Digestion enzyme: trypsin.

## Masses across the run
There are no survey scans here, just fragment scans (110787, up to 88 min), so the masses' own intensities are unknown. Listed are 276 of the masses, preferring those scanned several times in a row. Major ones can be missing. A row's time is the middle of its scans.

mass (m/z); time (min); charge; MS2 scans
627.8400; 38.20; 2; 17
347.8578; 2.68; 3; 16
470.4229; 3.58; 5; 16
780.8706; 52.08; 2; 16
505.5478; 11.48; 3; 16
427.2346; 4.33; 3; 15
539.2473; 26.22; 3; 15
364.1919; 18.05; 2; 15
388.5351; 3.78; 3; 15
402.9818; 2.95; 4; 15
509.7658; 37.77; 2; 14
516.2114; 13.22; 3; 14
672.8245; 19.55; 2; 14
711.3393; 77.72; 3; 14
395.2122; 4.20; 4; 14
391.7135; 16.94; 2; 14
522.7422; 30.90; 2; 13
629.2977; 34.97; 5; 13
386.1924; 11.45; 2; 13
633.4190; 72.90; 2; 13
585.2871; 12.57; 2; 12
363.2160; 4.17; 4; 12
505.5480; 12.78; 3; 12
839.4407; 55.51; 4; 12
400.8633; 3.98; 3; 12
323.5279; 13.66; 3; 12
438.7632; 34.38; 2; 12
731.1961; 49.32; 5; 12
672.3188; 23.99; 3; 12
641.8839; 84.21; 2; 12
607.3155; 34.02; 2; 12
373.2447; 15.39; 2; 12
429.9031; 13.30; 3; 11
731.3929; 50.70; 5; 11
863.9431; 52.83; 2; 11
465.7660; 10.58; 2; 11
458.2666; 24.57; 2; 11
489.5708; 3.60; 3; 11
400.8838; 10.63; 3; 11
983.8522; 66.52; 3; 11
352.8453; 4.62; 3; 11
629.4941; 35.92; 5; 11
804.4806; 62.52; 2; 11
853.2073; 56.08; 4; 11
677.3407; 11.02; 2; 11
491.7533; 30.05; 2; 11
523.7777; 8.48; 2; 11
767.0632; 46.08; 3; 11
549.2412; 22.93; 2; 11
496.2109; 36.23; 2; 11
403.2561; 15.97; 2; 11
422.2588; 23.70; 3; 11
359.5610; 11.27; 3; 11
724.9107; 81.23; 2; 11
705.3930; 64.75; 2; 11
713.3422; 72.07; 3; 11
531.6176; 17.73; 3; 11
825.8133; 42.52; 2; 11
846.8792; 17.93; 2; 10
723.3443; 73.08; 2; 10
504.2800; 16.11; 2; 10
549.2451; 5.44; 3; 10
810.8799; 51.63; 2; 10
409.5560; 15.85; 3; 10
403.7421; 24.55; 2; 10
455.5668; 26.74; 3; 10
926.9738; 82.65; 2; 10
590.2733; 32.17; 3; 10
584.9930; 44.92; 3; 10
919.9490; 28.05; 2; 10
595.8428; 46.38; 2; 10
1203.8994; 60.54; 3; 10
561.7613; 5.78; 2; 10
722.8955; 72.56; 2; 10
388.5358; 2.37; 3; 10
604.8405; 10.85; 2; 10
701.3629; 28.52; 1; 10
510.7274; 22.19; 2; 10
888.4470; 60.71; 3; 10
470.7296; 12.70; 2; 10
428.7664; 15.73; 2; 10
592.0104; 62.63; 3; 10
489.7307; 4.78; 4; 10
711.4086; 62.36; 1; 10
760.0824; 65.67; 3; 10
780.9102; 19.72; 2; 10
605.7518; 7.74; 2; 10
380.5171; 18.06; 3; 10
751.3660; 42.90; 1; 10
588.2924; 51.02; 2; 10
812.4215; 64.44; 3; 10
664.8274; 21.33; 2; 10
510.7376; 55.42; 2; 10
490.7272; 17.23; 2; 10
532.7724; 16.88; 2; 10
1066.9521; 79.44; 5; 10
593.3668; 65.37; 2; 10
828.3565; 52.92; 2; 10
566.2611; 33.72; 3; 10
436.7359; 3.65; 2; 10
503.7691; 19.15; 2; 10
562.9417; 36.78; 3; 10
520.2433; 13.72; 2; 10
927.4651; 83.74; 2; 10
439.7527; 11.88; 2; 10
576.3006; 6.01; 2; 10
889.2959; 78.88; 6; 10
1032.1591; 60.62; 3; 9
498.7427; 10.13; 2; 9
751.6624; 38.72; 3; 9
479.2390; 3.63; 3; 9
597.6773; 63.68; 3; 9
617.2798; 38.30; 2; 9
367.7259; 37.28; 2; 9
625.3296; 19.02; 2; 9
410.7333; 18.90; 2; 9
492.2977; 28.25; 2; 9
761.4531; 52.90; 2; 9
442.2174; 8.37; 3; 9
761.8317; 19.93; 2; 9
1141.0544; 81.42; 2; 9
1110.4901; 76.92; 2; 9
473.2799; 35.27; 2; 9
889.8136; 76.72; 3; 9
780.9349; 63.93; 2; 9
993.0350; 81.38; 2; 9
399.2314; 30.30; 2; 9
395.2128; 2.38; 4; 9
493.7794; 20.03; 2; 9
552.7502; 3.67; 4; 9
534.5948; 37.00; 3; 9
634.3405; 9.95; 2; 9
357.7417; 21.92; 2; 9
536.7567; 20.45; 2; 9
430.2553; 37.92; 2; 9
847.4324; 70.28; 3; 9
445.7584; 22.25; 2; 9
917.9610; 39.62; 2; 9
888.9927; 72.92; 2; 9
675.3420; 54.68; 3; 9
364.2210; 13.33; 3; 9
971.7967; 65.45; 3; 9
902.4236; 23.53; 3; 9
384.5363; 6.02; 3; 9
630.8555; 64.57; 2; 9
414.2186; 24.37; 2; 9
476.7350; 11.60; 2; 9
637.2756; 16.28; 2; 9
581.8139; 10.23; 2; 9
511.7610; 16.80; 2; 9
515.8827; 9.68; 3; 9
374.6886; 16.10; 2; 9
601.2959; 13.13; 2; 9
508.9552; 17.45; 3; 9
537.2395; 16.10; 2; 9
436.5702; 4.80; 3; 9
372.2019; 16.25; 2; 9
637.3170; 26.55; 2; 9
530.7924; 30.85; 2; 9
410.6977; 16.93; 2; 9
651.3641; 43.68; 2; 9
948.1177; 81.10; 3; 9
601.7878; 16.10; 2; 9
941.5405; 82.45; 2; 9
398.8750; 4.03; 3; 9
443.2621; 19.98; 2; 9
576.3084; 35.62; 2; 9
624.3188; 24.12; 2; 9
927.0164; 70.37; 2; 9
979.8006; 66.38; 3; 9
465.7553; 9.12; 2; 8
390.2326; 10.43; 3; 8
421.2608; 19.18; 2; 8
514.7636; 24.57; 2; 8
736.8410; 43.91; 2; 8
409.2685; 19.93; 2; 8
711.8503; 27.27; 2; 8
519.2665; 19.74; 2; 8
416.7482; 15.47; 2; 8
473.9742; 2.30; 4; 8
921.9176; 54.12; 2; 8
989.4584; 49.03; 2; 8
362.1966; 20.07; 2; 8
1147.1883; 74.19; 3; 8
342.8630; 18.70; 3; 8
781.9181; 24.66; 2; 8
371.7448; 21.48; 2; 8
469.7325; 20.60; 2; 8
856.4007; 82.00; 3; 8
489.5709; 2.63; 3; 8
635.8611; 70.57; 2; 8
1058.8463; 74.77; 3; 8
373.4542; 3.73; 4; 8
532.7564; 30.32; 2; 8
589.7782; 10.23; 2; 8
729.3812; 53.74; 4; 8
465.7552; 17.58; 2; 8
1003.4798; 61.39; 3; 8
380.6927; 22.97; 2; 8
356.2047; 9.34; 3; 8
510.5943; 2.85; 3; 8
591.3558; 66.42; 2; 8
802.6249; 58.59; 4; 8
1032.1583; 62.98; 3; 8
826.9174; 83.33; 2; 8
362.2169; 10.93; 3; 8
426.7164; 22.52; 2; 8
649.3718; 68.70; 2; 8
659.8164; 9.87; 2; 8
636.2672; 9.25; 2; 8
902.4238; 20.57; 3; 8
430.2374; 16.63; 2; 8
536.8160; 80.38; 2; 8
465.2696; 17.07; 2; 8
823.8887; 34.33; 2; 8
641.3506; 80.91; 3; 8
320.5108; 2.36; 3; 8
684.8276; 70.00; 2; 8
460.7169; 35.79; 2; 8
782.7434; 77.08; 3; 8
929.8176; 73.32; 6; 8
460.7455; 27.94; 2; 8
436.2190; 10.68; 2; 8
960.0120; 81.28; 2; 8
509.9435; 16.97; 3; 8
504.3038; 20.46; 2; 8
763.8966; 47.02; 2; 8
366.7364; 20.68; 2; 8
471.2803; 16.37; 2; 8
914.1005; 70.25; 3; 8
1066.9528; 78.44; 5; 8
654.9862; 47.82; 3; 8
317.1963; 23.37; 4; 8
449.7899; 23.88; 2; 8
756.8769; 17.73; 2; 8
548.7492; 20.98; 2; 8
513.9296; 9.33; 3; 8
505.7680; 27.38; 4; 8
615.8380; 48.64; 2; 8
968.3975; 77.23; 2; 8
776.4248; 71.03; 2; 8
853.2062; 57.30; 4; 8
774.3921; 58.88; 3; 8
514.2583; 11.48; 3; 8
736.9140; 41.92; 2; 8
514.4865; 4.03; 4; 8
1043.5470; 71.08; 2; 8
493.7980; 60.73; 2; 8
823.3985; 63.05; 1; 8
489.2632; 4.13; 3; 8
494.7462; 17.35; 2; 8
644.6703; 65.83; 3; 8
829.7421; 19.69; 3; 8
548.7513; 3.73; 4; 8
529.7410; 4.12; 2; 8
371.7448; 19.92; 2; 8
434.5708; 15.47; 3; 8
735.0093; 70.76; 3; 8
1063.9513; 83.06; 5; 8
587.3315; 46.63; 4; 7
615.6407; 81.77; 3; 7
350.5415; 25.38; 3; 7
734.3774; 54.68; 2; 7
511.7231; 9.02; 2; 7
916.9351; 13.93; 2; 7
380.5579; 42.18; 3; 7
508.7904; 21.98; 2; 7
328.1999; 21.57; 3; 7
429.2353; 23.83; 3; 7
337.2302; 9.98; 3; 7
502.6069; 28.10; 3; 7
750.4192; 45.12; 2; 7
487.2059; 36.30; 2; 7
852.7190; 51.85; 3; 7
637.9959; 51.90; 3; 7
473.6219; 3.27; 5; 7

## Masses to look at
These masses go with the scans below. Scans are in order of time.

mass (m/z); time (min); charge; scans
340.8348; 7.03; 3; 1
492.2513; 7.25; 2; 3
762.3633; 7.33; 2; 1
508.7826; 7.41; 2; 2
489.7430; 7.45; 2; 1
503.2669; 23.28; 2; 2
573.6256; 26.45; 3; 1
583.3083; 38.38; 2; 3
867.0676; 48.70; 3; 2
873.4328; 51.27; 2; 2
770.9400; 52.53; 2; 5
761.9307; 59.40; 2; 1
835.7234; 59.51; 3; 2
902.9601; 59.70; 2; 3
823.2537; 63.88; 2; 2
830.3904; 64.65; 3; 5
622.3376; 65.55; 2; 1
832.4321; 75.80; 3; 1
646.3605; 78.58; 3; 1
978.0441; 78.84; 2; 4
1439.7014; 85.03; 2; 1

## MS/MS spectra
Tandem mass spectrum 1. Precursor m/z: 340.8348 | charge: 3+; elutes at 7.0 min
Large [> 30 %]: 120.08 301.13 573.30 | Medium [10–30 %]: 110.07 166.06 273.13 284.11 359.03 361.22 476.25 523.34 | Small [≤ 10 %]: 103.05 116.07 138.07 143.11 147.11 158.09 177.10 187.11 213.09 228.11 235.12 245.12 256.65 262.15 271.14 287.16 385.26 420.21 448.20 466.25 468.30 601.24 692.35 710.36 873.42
Ion assignments: no assignments
Putative peptide: unassigned

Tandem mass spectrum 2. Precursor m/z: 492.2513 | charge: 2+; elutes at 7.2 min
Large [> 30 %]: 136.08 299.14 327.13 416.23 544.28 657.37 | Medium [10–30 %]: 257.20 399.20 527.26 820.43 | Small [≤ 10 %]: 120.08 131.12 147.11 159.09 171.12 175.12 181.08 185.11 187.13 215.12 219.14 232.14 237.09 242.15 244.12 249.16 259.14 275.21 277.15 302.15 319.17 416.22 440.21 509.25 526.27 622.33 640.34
Ion assignments:
Y immonium	136.08
y(6)	657.37
y(4)	416.23
a(2)	299.14
y(5)	544.28
b(2)	327.13
y(7)	820.43
y(5)-NH3	527.26
y(4)-NH3	399.20
IQ internal	242.15
y(1)	175.12
y(5)-H2O	526.27
YI-CO internal	249.16
y(3)	319.17
y(2)	232.14
y(6)-NH3	640.34
YI internal	277.15
y(3)-NH3	302.15
Putative peptide: YYIQPSGR (high) or YYLQPSGR (very low)

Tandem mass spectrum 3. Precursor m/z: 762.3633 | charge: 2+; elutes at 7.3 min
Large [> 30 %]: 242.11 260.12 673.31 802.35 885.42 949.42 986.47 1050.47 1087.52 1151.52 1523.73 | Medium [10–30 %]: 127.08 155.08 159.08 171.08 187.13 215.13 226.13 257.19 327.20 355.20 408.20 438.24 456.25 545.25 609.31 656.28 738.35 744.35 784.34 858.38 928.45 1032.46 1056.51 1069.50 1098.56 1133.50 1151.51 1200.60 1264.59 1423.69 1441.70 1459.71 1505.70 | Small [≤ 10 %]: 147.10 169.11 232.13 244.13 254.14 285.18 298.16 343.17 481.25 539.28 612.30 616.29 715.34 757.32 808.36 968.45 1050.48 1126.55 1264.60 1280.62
Ion assignments:
y(9)	1050.47
y(10)	1151.52
b(3)	260.12
y(10)-CH4SO	1087.52
b(3)-H2O	242.11
y(8)	949.42
y(9)-CH4SO	986.47
y(6)	673.31
y(8)-CH4SO	885.42
y(7)	802.35
b(2)	159.08
y(4)	545.25
b(4)-H2O	355.20
y(6)-CH4SO	609.31
y(3)	408.20
y(7)-CH4SO	738.35
b(5)-H2O	456.25
y(9)-H2O	1032.46
y(10)-H2O	1133.50
y(11)-CH4SO	1200.60
y(6)-NH3	656.28
y(7)-H2O	784.34
y(11)	1264.60
y(4)-CH4SO	481.25
a(3)	232.13
y(5)	616.29
Putative peptide: TGTLTTFEGAHNM[Oxidation]K (very high)

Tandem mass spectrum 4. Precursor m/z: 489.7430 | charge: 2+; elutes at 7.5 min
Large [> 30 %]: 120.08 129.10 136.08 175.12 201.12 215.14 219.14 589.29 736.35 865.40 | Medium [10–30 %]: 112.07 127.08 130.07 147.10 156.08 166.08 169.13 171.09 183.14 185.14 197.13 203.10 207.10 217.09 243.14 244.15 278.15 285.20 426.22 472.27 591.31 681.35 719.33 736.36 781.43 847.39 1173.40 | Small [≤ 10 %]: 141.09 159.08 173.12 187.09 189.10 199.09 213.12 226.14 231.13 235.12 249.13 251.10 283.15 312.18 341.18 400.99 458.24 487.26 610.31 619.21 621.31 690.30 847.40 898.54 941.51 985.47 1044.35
Ion assignments:
y(5)	736.35
F immonium	120.08
a(2)	215.14
y(6)	865.40
Y immonium	136.08
y(1)	175.12
y(4)	589.29
b(2)	243.14
y(3)	426.22
y(5)-NH3	719.33
y(6)-H2O	847.39
y(2)	312.18
Putative peptide: LEFYNHR (very high)

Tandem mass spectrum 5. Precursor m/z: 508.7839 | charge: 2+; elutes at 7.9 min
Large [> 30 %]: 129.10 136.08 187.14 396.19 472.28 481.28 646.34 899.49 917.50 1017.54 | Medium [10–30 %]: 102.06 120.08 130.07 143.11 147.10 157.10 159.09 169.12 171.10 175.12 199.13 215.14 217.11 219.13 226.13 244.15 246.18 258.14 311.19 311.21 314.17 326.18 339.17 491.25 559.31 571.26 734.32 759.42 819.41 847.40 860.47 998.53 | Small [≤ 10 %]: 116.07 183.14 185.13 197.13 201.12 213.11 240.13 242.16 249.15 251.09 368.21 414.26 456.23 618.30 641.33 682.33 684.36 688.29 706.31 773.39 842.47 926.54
Ion assignments:
y(6)	646.34
y(9)	917.50
y(9)-H2O	899.49
y(4)	472.28
y(7)	759.42
y(2)	246.18
b(3)	258.14
y(5)	559.31
y(8)	860.47
E immonium	102.06
b(3)-H2O	240.13
y(8)-H2O	842.47
Putative peptide: VGTLSSPEVK (very high)

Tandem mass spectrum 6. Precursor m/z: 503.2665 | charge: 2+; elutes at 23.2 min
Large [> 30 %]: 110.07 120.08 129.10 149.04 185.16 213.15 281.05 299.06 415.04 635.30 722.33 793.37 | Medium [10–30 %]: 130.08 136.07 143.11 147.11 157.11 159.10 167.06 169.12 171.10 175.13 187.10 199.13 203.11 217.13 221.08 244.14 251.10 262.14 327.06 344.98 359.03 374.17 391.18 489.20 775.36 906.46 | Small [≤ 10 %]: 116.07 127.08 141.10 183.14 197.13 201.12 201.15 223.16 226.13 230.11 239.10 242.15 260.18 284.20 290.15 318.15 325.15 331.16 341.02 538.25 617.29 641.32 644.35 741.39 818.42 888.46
Ion assignments:
y(7)	793.37
y(5)	635.30
F immonium	120.08
y(6)	722.33
y(8)	906.46
PFED internal	489.20
PFE internal	374.17
y(7)-H2O	775.36
y(3)	391.18
y(2)	262.14
y(5)-H2O	617.29
y(4)	538.25
b(3)	284.20
y(5)++	318.15
Putative peptide: VLASPFEDK (very high)

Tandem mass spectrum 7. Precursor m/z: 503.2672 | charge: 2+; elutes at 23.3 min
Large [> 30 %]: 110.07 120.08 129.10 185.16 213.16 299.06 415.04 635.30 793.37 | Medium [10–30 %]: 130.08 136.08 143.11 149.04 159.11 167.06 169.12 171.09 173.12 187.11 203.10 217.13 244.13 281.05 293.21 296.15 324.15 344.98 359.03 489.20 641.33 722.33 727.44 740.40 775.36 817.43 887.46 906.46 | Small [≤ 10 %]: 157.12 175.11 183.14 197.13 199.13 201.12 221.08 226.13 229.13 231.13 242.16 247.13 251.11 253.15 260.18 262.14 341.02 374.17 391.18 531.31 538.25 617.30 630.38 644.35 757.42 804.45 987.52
Same precursor as scan 6 and at about the same time. The peaks in common include scan 6's y(2), y(3), y(4), y(5), y(6), y(7) and y(8).
Ion assignments:
y(7)	793.37
y(1)-H2O	129.10
y(5)	635.30
F immonium	120.08
y(6)	722.33
y(8)	906.46
y(7)-H2O	775.36
y(2)-H2O	244.13
PFED internal	489.20
PFE internal	374.17
y(3)	391.18
y(2)	262.14
y(5)-H2O	617.30
y(4)	538.25
Putative peptide: VLASPFEDK (very high)

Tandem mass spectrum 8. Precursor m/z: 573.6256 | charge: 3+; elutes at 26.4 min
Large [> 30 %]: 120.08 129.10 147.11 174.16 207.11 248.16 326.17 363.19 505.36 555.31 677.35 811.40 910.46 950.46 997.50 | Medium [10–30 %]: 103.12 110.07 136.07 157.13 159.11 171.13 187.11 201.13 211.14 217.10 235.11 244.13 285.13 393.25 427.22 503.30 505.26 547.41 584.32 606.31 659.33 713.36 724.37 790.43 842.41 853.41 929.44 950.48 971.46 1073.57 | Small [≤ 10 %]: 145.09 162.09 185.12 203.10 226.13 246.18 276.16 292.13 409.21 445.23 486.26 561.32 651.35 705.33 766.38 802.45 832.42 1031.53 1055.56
Ion assignments:
F immonium	120.08
y(6)	677.35
y(5)	606.31
b(6)	713.36
b(5)	584.32
b(8)	929.44
H immonium	110.07
b(7)	842.41
y(6)-H2O	659.33
y(4)	505.26
b(2)	285.13
y(7)	790.43
y(2)	276.16
Putative peptide: FHSLVEESLATTQEK (very high)

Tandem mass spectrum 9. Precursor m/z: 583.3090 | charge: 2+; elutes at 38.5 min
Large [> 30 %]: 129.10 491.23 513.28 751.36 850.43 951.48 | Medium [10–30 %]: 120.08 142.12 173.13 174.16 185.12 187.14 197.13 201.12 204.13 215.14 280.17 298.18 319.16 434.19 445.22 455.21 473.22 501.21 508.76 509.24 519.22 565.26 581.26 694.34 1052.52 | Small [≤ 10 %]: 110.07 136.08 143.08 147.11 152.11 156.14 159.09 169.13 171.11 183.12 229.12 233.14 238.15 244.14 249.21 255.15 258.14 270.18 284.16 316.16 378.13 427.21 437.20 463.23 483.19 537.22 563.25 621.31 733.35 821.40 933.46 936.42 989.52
Ion assignments:
y(7)	751.36
y(9)	951.48
y(1)-H2O	129.10
y(8)	850.43
y(5)	581.26
a(2)	187.14
b(3)-H2O	298.18
TV-CO internal	173.13
TV internal	201.12
y(3)	319.16
b(2)	215.14
y(2)	204.13
b(2)-H2O	197.13
y(10)	1052.52
y(4)	434.19
y(6)	694.34
F immonium	120.08
TVG internal	258.14
y(7)-H2O	733.35
FDD internal	378.13
y(9)-H2O	933.46
y(5)-H2O	563.25
GL internal	171.11
VGL internal	270.18
Putative peptide: LTTVGLFDDGK (very high)

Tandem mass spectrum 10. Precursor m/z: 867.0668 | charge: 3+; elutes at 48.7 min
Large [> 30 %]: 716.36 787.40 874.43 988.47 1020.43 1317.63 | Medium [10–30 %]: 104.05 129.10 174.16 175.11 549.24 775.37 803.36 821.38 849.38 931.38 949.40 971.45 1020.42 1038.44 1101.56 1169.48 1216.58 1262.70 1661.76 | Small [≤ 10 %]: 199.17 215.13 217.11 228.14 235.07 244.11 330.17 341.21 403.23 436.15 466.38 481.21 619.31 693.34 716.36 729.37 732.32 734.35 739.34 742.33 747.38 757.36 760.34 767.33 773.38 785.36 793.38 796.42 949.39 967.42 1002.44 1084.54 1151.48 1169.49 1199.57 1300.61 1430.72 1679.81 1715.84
Ion assignments:
y(6)	716.36
y(9)	988.47
y(8)	874.43
y(12)	1317.63
b(10)-H2O	1020.43
y(7)	787.40
b(10)	1038.44
b(5)	549.24
y(11)	1216.58
y(10)	1101.56
b(11)	1169.48
y(9)-NH3	971.45
M immonium	104.05
y(12)-NH3	1300.61
b(9)-H2O	949.39
b(2)	235.07
ISE internal	330.17
y(13)	1430.72
y(5)	619.31
b(4)	436.15
y(3)	403.23
Putative peptide: M[Oxidation]SSNISETTAMITDINSAPSEIDR (very high)

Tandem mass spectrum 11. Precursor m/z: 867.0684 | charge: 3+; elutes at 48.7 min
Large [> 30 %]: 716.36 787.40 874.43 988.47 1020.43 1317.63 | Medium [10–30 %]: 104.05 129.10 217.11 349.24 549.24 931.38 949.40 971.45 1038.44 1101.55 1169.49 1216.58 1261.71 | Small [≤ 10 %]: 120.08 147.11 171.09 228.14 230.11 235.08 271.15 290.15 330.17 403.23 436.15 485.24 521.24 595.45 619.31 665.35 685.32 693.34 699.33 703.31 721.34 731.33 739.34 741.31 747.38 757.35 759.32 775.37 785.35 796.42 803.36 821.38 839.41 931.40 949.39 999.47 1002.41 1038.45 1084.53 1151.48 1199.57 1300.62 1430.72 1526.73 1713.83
The same precursor as scan 10 and at about the same time. The peaks in common include scan 10's y(6), y(7), y(8), y(9), y(10), y(11), y(12) and y(13).
Ion assignments:
y(6)	716.36
y(9)	988.47
b(10)-H2O	1020.43
y(8)	874.43
y(12)	1317.63
y(7)	787.40
y(11)	1216.58
b(5)	549.24
y(10)	1101.55
b(10)	1038.44
b(11)	1169.49
M immonium	104.05
y(9)-NH3	971.45
y(12)-NH3	1300.62
b(2)	235.08
b(11)-H2O	1151.48
y(6)-NH3	699.33
b(4)	436.15
b(9)-H2O	949.39
y(13)	1430.72
y(5)	619.31
y(10)-NH3	1084.53
y(3)	403.23
a(5)	521.24
ISE internal	330.17
y(2)	290.15
b(5)-CH4SO	485.24
Putative peptide: M[Oxidation]SSNISETTAMITDINSAPSEIDR (very high)

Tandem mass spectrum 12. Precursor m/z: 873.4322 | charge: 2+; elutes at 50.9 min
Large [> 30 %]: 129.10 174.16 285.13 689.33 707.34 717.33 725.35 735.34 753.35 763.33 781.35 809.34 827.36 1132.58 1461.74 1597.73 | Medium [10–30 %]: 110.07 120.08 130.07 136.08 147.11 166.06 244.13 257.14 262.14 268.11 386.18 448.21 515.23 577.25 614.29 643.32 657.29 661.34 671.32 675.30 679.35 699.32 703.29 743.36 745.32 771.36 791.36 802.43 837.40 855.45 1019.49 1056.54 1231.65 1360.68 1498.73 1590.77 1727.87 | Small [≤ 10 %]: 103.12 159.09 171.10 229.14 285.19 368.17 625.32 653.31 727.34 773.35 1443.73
Ion assignments:
b(2)	285.13
y(1)-H2O	129.10
y(13)	1461.74
y(10)	1132.58
y(9)	1019.49
H immonium	110.07
y(12)	1360.68
a(2)	257.14
y(2)	262.14
F immonium	120.08
b(3)	386.18
y(11)	1231.65
y(2)-H2O	244.13
y(5)	577.25
y(1)	147.11
y(4)	448.21
b(5)	614.29
b(4)	515.23
b(9)	1056.54
b(3)-H2O	368.17
y(13)-H2O	1443.73
Putative peptide: FHTEVLSELLEADDK (very high)

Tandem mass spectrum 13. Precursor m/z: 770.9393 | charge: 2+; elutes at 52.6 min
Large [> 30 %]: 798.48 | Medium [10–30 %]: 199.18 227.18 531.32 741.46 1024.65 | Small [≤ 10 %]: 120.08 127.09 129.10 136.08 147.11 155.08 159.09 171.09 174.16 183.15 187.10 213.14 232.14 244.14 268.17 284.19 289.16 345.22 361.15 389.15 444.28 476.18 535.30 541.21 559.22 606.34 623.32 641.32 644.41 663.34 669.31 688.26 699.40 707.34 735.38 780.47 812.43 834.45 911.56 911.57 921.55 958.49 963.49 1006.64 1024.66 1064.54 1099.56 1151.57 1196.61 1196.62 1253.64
Ion assignments: no assignments
Putative peptide: unidentified

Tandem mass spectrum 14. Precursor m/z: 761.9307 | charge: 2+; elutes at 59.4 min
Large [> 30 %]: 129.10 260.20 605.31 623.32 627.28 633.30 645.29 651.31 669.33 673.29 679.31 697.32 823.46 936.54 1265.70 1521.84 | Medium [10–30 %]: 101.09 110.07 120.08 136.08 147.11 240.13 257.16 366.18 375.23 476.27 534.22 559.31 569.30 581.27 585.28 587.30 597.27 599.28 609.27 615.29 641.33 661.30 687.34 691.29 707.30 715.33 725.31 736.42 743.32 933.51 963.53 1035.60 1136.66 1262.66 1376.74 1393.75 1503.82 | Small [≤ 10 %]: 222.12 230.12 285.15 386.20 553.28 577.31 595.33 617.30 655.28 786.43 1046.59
Ion assignments:
precursor	1521.84
y(1)-H2O	129.10
y(11)	1265.70
b(11)-NH3++	623.32
y(8)	936.54
y(2)	260.20
y(7)	823.46
y(10)	1136.66
y(1)	147.11
b(11)	1262.66
F immonium	120.08
y(6)	736.42
y(12)	1393.75
y(4)	476.27
b(8)	933.51
y(9)	1035.60
y(12)-NH3	1376.74
b(5)-NH3	569.30
b(2)	257.16
y(3)	375.23
b(7)	786.43
b(9)	1046.59
b(3)	386.20
Putative peptide: KQETVLSFLTDLK as its M+1 isotope (very high)

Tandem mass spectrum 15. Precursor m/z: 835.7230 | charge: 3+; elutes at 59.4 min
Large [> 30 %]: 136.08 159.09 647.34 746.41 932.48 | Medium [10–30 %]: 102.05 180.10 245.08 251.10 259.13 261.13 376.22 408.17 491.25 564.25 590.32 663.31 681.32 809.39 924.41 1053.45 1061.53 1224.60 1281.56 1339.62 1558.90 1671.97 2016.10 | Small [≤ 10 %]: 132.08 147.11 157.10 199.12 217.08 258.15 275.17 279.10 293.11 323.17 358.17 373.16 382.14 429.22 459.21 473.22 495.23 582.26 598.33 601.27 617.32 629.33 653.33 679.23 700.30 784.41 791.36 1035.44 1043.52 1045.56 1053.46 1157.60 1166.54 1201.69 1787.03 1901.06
Ion assignments:
y(6)	647.34
W immonium	159.09
Y immonium	136.08
y(8)	932.48
y(7)	746.41
y(4)	491.25
y(3)	376.22
y(9)	1061.53
y(3)-NH3++	180.10
b(8)	924.41
y(11)	1339.62
b(2)	261.13
b(6)	681.32
DY-CO internal	251.10
DE internal	245.08
b(6)-H2O	663.31
y(10)	1224.60
b(11)	1281.56
b(7)	809.39
E immonium	102.05
y(5)	590.32
b(5)-H2O	564.25
b(4)	495.23
y(9)-H2O	1043.52
b(9)-H2O	1035.44
b(5)	582.26
YE internal	293.11
DY internal	279.10
y(6)-H2O	629.33
b(10)	1166.54
DT internal	217.08
b(9)	1053.46
VG internal	157.10
M[Oxidation]FS internal	382.14
Putative peptide: IM[Oxidation]FSSVQDEIDYEWVGVDTQK (very high)

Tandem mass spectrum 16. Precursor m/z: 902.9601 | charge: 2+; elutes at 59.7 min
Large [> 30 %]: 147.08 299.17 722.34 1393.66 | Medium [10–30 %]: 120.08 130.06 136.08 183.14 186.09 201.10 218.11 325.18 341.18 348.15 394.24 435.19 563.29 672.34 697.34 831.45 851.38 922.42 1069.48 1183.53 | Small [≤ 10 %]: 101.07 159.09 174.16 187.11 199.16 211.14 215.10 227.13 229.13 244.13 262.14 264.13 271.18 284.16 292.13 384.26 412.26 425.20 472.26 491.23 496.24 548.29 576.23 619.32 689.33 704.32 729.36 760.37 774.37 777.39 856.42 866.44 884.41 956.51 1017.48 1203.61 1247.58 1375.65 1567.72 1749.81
Ion assignments:
y(12)	1393.66
b(3)	299.17
y(6)	722.34
y(10)	1183.53
y(8)	922.42
Y immonium	136.08
y(9)	1069.48
PLNFAE internal	672.34
y(7)	851.38
y(12)++	697.34
F immonium	120.08
b(4)-H2O	394.24
FAE internal	348.15
a(3)	271.18
y(4)	496.24
PEAYD internal	576.23
y(12)-H2O	1375.65
LP internal	211.14
y(3)	425.20
b(4)	412.26
a(1)	101.07
PLNF internal	472.26
a(4)	384.26
y(6)-H2O	704.32
y(2)	262.14
Putative peptide: QGLLPLNFAEPEAYDK (very high)

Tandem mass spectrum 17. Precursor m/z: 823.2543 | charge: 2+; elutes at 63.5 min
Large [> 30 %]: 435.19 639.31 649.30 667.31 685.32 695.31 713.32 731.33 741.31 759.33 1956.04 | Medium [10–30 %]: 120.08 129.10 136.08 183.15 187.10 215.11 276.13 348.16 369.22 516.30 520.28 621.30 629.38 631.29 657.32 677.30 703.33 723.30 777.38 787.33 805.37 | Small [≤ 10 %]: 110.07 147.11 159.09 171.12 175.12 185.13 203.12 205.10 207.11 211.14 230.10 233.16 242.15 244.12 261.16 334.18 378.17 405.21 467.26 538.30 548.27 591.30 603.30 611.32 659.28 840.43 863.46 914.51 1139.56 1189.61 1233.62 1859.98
Ion assignments: no assignments
Putative peptide: no reliable match

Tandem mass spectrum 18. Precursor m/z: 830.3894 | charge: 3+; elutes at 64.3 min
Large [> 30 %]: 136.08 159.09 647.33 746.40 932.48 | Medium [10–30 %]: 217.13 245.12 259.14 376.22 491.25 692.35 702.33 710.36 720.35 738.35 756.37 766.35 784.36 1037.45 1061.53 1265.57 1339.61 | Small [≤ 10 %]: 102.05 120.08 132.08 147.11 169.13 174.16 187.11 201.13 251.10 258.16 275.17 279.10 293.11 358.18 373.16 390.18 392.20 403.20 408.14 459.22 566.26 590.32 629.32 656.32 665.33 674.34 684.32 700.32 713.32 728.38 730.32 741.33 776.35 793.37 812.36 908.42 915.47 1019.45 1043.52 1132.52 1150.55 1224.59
Against scan 15, this peptide measures about 16.00 Da lighter. The peaks in common include scan 15's y(4), y(5), y(6), y(7), y(8), y(9), y(10) and y(11). Shifted by that mass: that scan's b(5) to 566.26, b(6) to 665.33, b(8) to 908.42, b(9) to 1037.45, b(10) to 1150.55.
Ion assignments:
y(6)	647.33
W immonium	159.09
y(7)	746.40
Y immonium	136.08
y(8)	932.48
y(4)	491.25
y(9)	1061.53
b(11)	1265.57
b(9)	1037.45
y(3)	376.22
y(11)	1339.61
y(5)	590.32
b(6)	665.33
y(6)-H2O	629.32
y(10)	1224.59
b(8)	908.42
E immonium	102.05
DY-CO internal	251.10
b(9)-H2O	1019.45
F immonium	120.08
YE internal	293.11
b(10)	1150.55
y(2)	275.17
DY internal	279.10
y(7)-H2O	728.38
y(9)-H2O	1043.52
SV internal	187.11
DYE internal	408.14
y(8)-NH3	915.47
b(10)-H2O	1132.52
b(3)	392.20
b(5)	566.26
Putative peptide: IMFSSVQDEIDYEWVGVDTQK (very high)

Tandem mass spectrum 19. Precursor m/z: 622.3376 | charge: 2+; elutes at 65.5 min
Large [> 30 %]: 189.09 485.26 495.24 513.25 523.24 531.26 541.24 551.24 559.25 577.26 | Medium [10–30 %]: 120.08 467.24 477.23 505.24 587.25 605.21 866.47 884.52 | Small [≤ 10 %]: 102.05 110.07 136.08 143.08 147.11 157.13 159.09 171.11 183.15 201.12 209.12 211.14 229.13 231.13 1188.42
Ion assignments: no assignments
Putative peptide: no peptide assigned

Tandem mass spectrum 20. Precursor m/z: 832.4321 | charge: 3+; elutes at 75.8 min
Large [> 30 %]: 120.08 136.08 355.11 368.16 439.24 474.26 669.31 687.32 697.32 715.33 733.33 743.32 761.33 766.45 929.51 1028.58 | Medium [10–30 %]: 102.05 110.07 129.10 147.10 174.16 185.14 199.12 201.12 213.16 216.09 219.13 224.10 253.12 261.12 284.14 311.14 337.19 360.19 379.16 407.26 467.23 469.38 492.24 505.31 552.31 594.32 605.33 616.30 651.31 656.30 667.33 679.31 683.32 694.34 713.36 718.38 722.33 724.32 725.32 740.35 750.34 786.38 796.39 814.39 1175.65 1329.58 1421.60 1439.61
Ion assignments:
F immonium	120.08
y(6)	766.45
y(7)	929.51
Y immonium	136.08
y(8)	1028.58
b(4)	492.24
y(1)-H2O	129.10
y(9)	1175.65
b(5)	605.33
b(3)	379.16
y(3)	407.26
E immonium	102.05
Putative peptide: YTNLIVGSQESGAFVYPYVIFK (high)

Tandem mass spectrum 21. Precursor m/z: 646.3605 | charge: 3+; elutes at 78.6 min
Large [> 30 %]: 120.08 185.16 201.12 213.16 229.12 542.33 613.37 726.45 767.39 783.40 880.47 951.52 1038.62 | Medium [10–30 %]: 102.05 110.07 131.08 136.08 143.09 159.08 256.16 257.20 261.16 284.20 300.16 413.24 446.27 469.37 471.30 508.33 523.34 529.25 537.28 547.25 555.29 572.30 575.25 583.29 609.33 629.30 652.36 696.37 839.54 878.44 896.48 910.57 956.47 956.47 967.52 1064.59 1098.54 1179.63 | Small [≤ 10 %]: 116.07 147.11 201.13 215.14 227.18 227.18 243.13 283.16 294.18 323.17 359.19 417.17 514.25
Ion assignments:
y(11)	1038.62
y(7)	726.45
y(6)	613.37
b(2)	213.16
y(5)	542.33
y(8)	839.54
y(4)	471.30
y(9)	910.57
b(3)	284.20
b(13)	1098.54
E immonium	102.05
AAI internal	256.16
b(11)	956.47
y(1)	147.11
Putative peptide: LVAAEDGSGVGAAIIAALT[Dehydrated]QK (moderate)

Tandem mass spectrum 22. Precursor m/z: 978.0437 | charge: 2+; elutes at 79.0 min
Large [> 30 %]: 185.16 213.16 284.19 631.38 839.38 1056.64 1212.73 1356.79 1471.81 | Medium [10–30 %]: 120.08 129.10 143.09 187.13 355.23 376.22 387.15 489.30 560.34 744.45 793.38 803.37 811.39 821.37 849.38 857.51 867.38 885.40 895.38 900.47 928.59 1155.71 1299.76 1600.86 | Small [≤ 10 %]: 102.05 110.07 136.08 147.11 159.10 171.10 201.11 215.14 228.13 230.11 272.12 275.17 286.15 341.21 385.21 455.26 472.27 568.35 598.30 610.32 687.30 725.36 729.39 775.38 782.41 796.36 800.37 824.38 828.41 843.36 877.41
Ion assignments:
y(11)	1056.64
y(13)	1212.73
y(6)	631.38
y(15)	1356.79
y(16)	1471.81
a(2)	185.16
y(7)	744.45
y(9)	928.59
y(5)	560.34
y(3)	376.22
y(14)	1299.76
y(17)	1600.86
y(12)	1155.71
y(4)	489.30
b(4)	355.23
AAED internal	387.15
b(9)	800.37
TQ internal	230.11
AAE internal	272.12
VGA internal	228.13
y(1)	147.11
b(8)-H2O	725.36
y(2)	275.17
LT internal	215.14
y(4)-NH3	472.27
E immonium	102.05
Putative peptide: LVAAEDGSGVGAAIIAALTQK (very high)

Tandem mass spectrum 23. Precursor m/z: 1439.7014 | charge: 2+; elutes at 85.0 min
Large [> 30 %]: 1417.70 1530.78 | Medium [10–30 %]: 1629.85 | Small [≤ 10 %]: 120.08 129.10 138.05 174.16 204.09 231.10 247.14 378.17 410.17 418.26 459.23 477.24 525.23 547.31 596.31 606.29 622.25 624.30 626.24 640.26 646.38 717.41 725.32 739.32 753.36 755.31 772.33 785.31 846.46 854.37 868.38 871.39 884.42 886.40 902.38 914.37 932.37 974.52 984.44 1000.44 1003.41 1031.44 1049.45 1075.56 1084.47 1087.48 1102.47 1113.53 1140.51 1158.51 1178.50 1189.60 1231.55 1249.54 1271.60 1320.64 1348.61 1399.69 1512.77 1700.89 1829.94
Ion assignments:
y(14)	1417.70
y(15)	1530.78
y(16)	1629.85
b(10)	1249.54
y(17)	1700.89
b(7)	886.40
y(7)	717.41
y(14)-H2O	1399.69
b(4)	477.24
y(10)	974.52
y(12)	1189.60
TEF internal	378.17
y(11)	1075.56
b(5)	624.30
b(9)	1178.50
F immonium	120.08
y(8)	846.46
b(8)-H2O	1031.44
y(1)-H2O	129.10
y(6)	646.38
y(5)	547.31
a(5)	596.31
b(8)	1049.45
TEFF internal	525.23
b(7)-H2O	868.38
y(4)	418.26
b(4)-H2O	459.23
y(13)	1320.64
y(15)-H2O	1512.77
b(5)-H2O	606.29
TE internal	231.10
b(6)-H2O	753.36
b(2)	247.14
FFD internal	410.17
y(18)	1829.94
b(11)	1348.61
Putative peptide: FVTEFFDYEAVLPMNTGAEAVESALK (very high)

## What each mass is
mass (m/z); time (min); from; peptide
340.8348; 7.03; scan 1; no label
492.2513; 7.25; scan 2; YYIQPSGR
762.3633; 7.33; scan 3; TGTLTTFEGAHNM[Oxidation]K
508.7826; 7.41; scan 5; VGTLSSPEVK
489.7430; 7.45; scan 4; LEFYNHR
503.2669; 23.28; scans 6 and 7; VLASPFEDK
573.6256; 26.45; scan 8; FHSLVEESLATTQEK
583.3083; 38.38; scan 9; LTTVGLFDDGK
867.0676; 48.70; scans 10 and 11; M[Oxidation]SSNISETTAMITDINSAPSEIDR
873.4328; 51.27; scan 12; FHTEVLSELLEADDK
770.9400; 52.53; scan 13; no label
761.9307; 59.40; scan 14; KQETVLSFLTDLK as its M+1 isotope
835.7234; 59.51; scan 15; IM[Oxidation]FSSVQDEIDYEWVGVDTQK
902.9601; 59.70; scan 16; QGLLPLNFAEPEAYDK
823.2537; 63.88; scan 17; no label
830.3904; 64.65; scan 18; IMFSSVQDEIDYEWVGVDTQK
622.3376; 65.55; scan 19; no label
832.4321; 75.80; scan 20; YTNLIVGSQESGAFVYPYVIFK
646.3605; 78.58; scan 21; LVAAEDGSGVGAAIIAALT[Dehydrated]QK (uncertain)
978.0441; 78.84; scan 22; LVAAEDGSGVGAAIIAALTQK
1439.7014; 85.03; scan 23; FVTEFFDYEAVLPMNTGAEAVESALK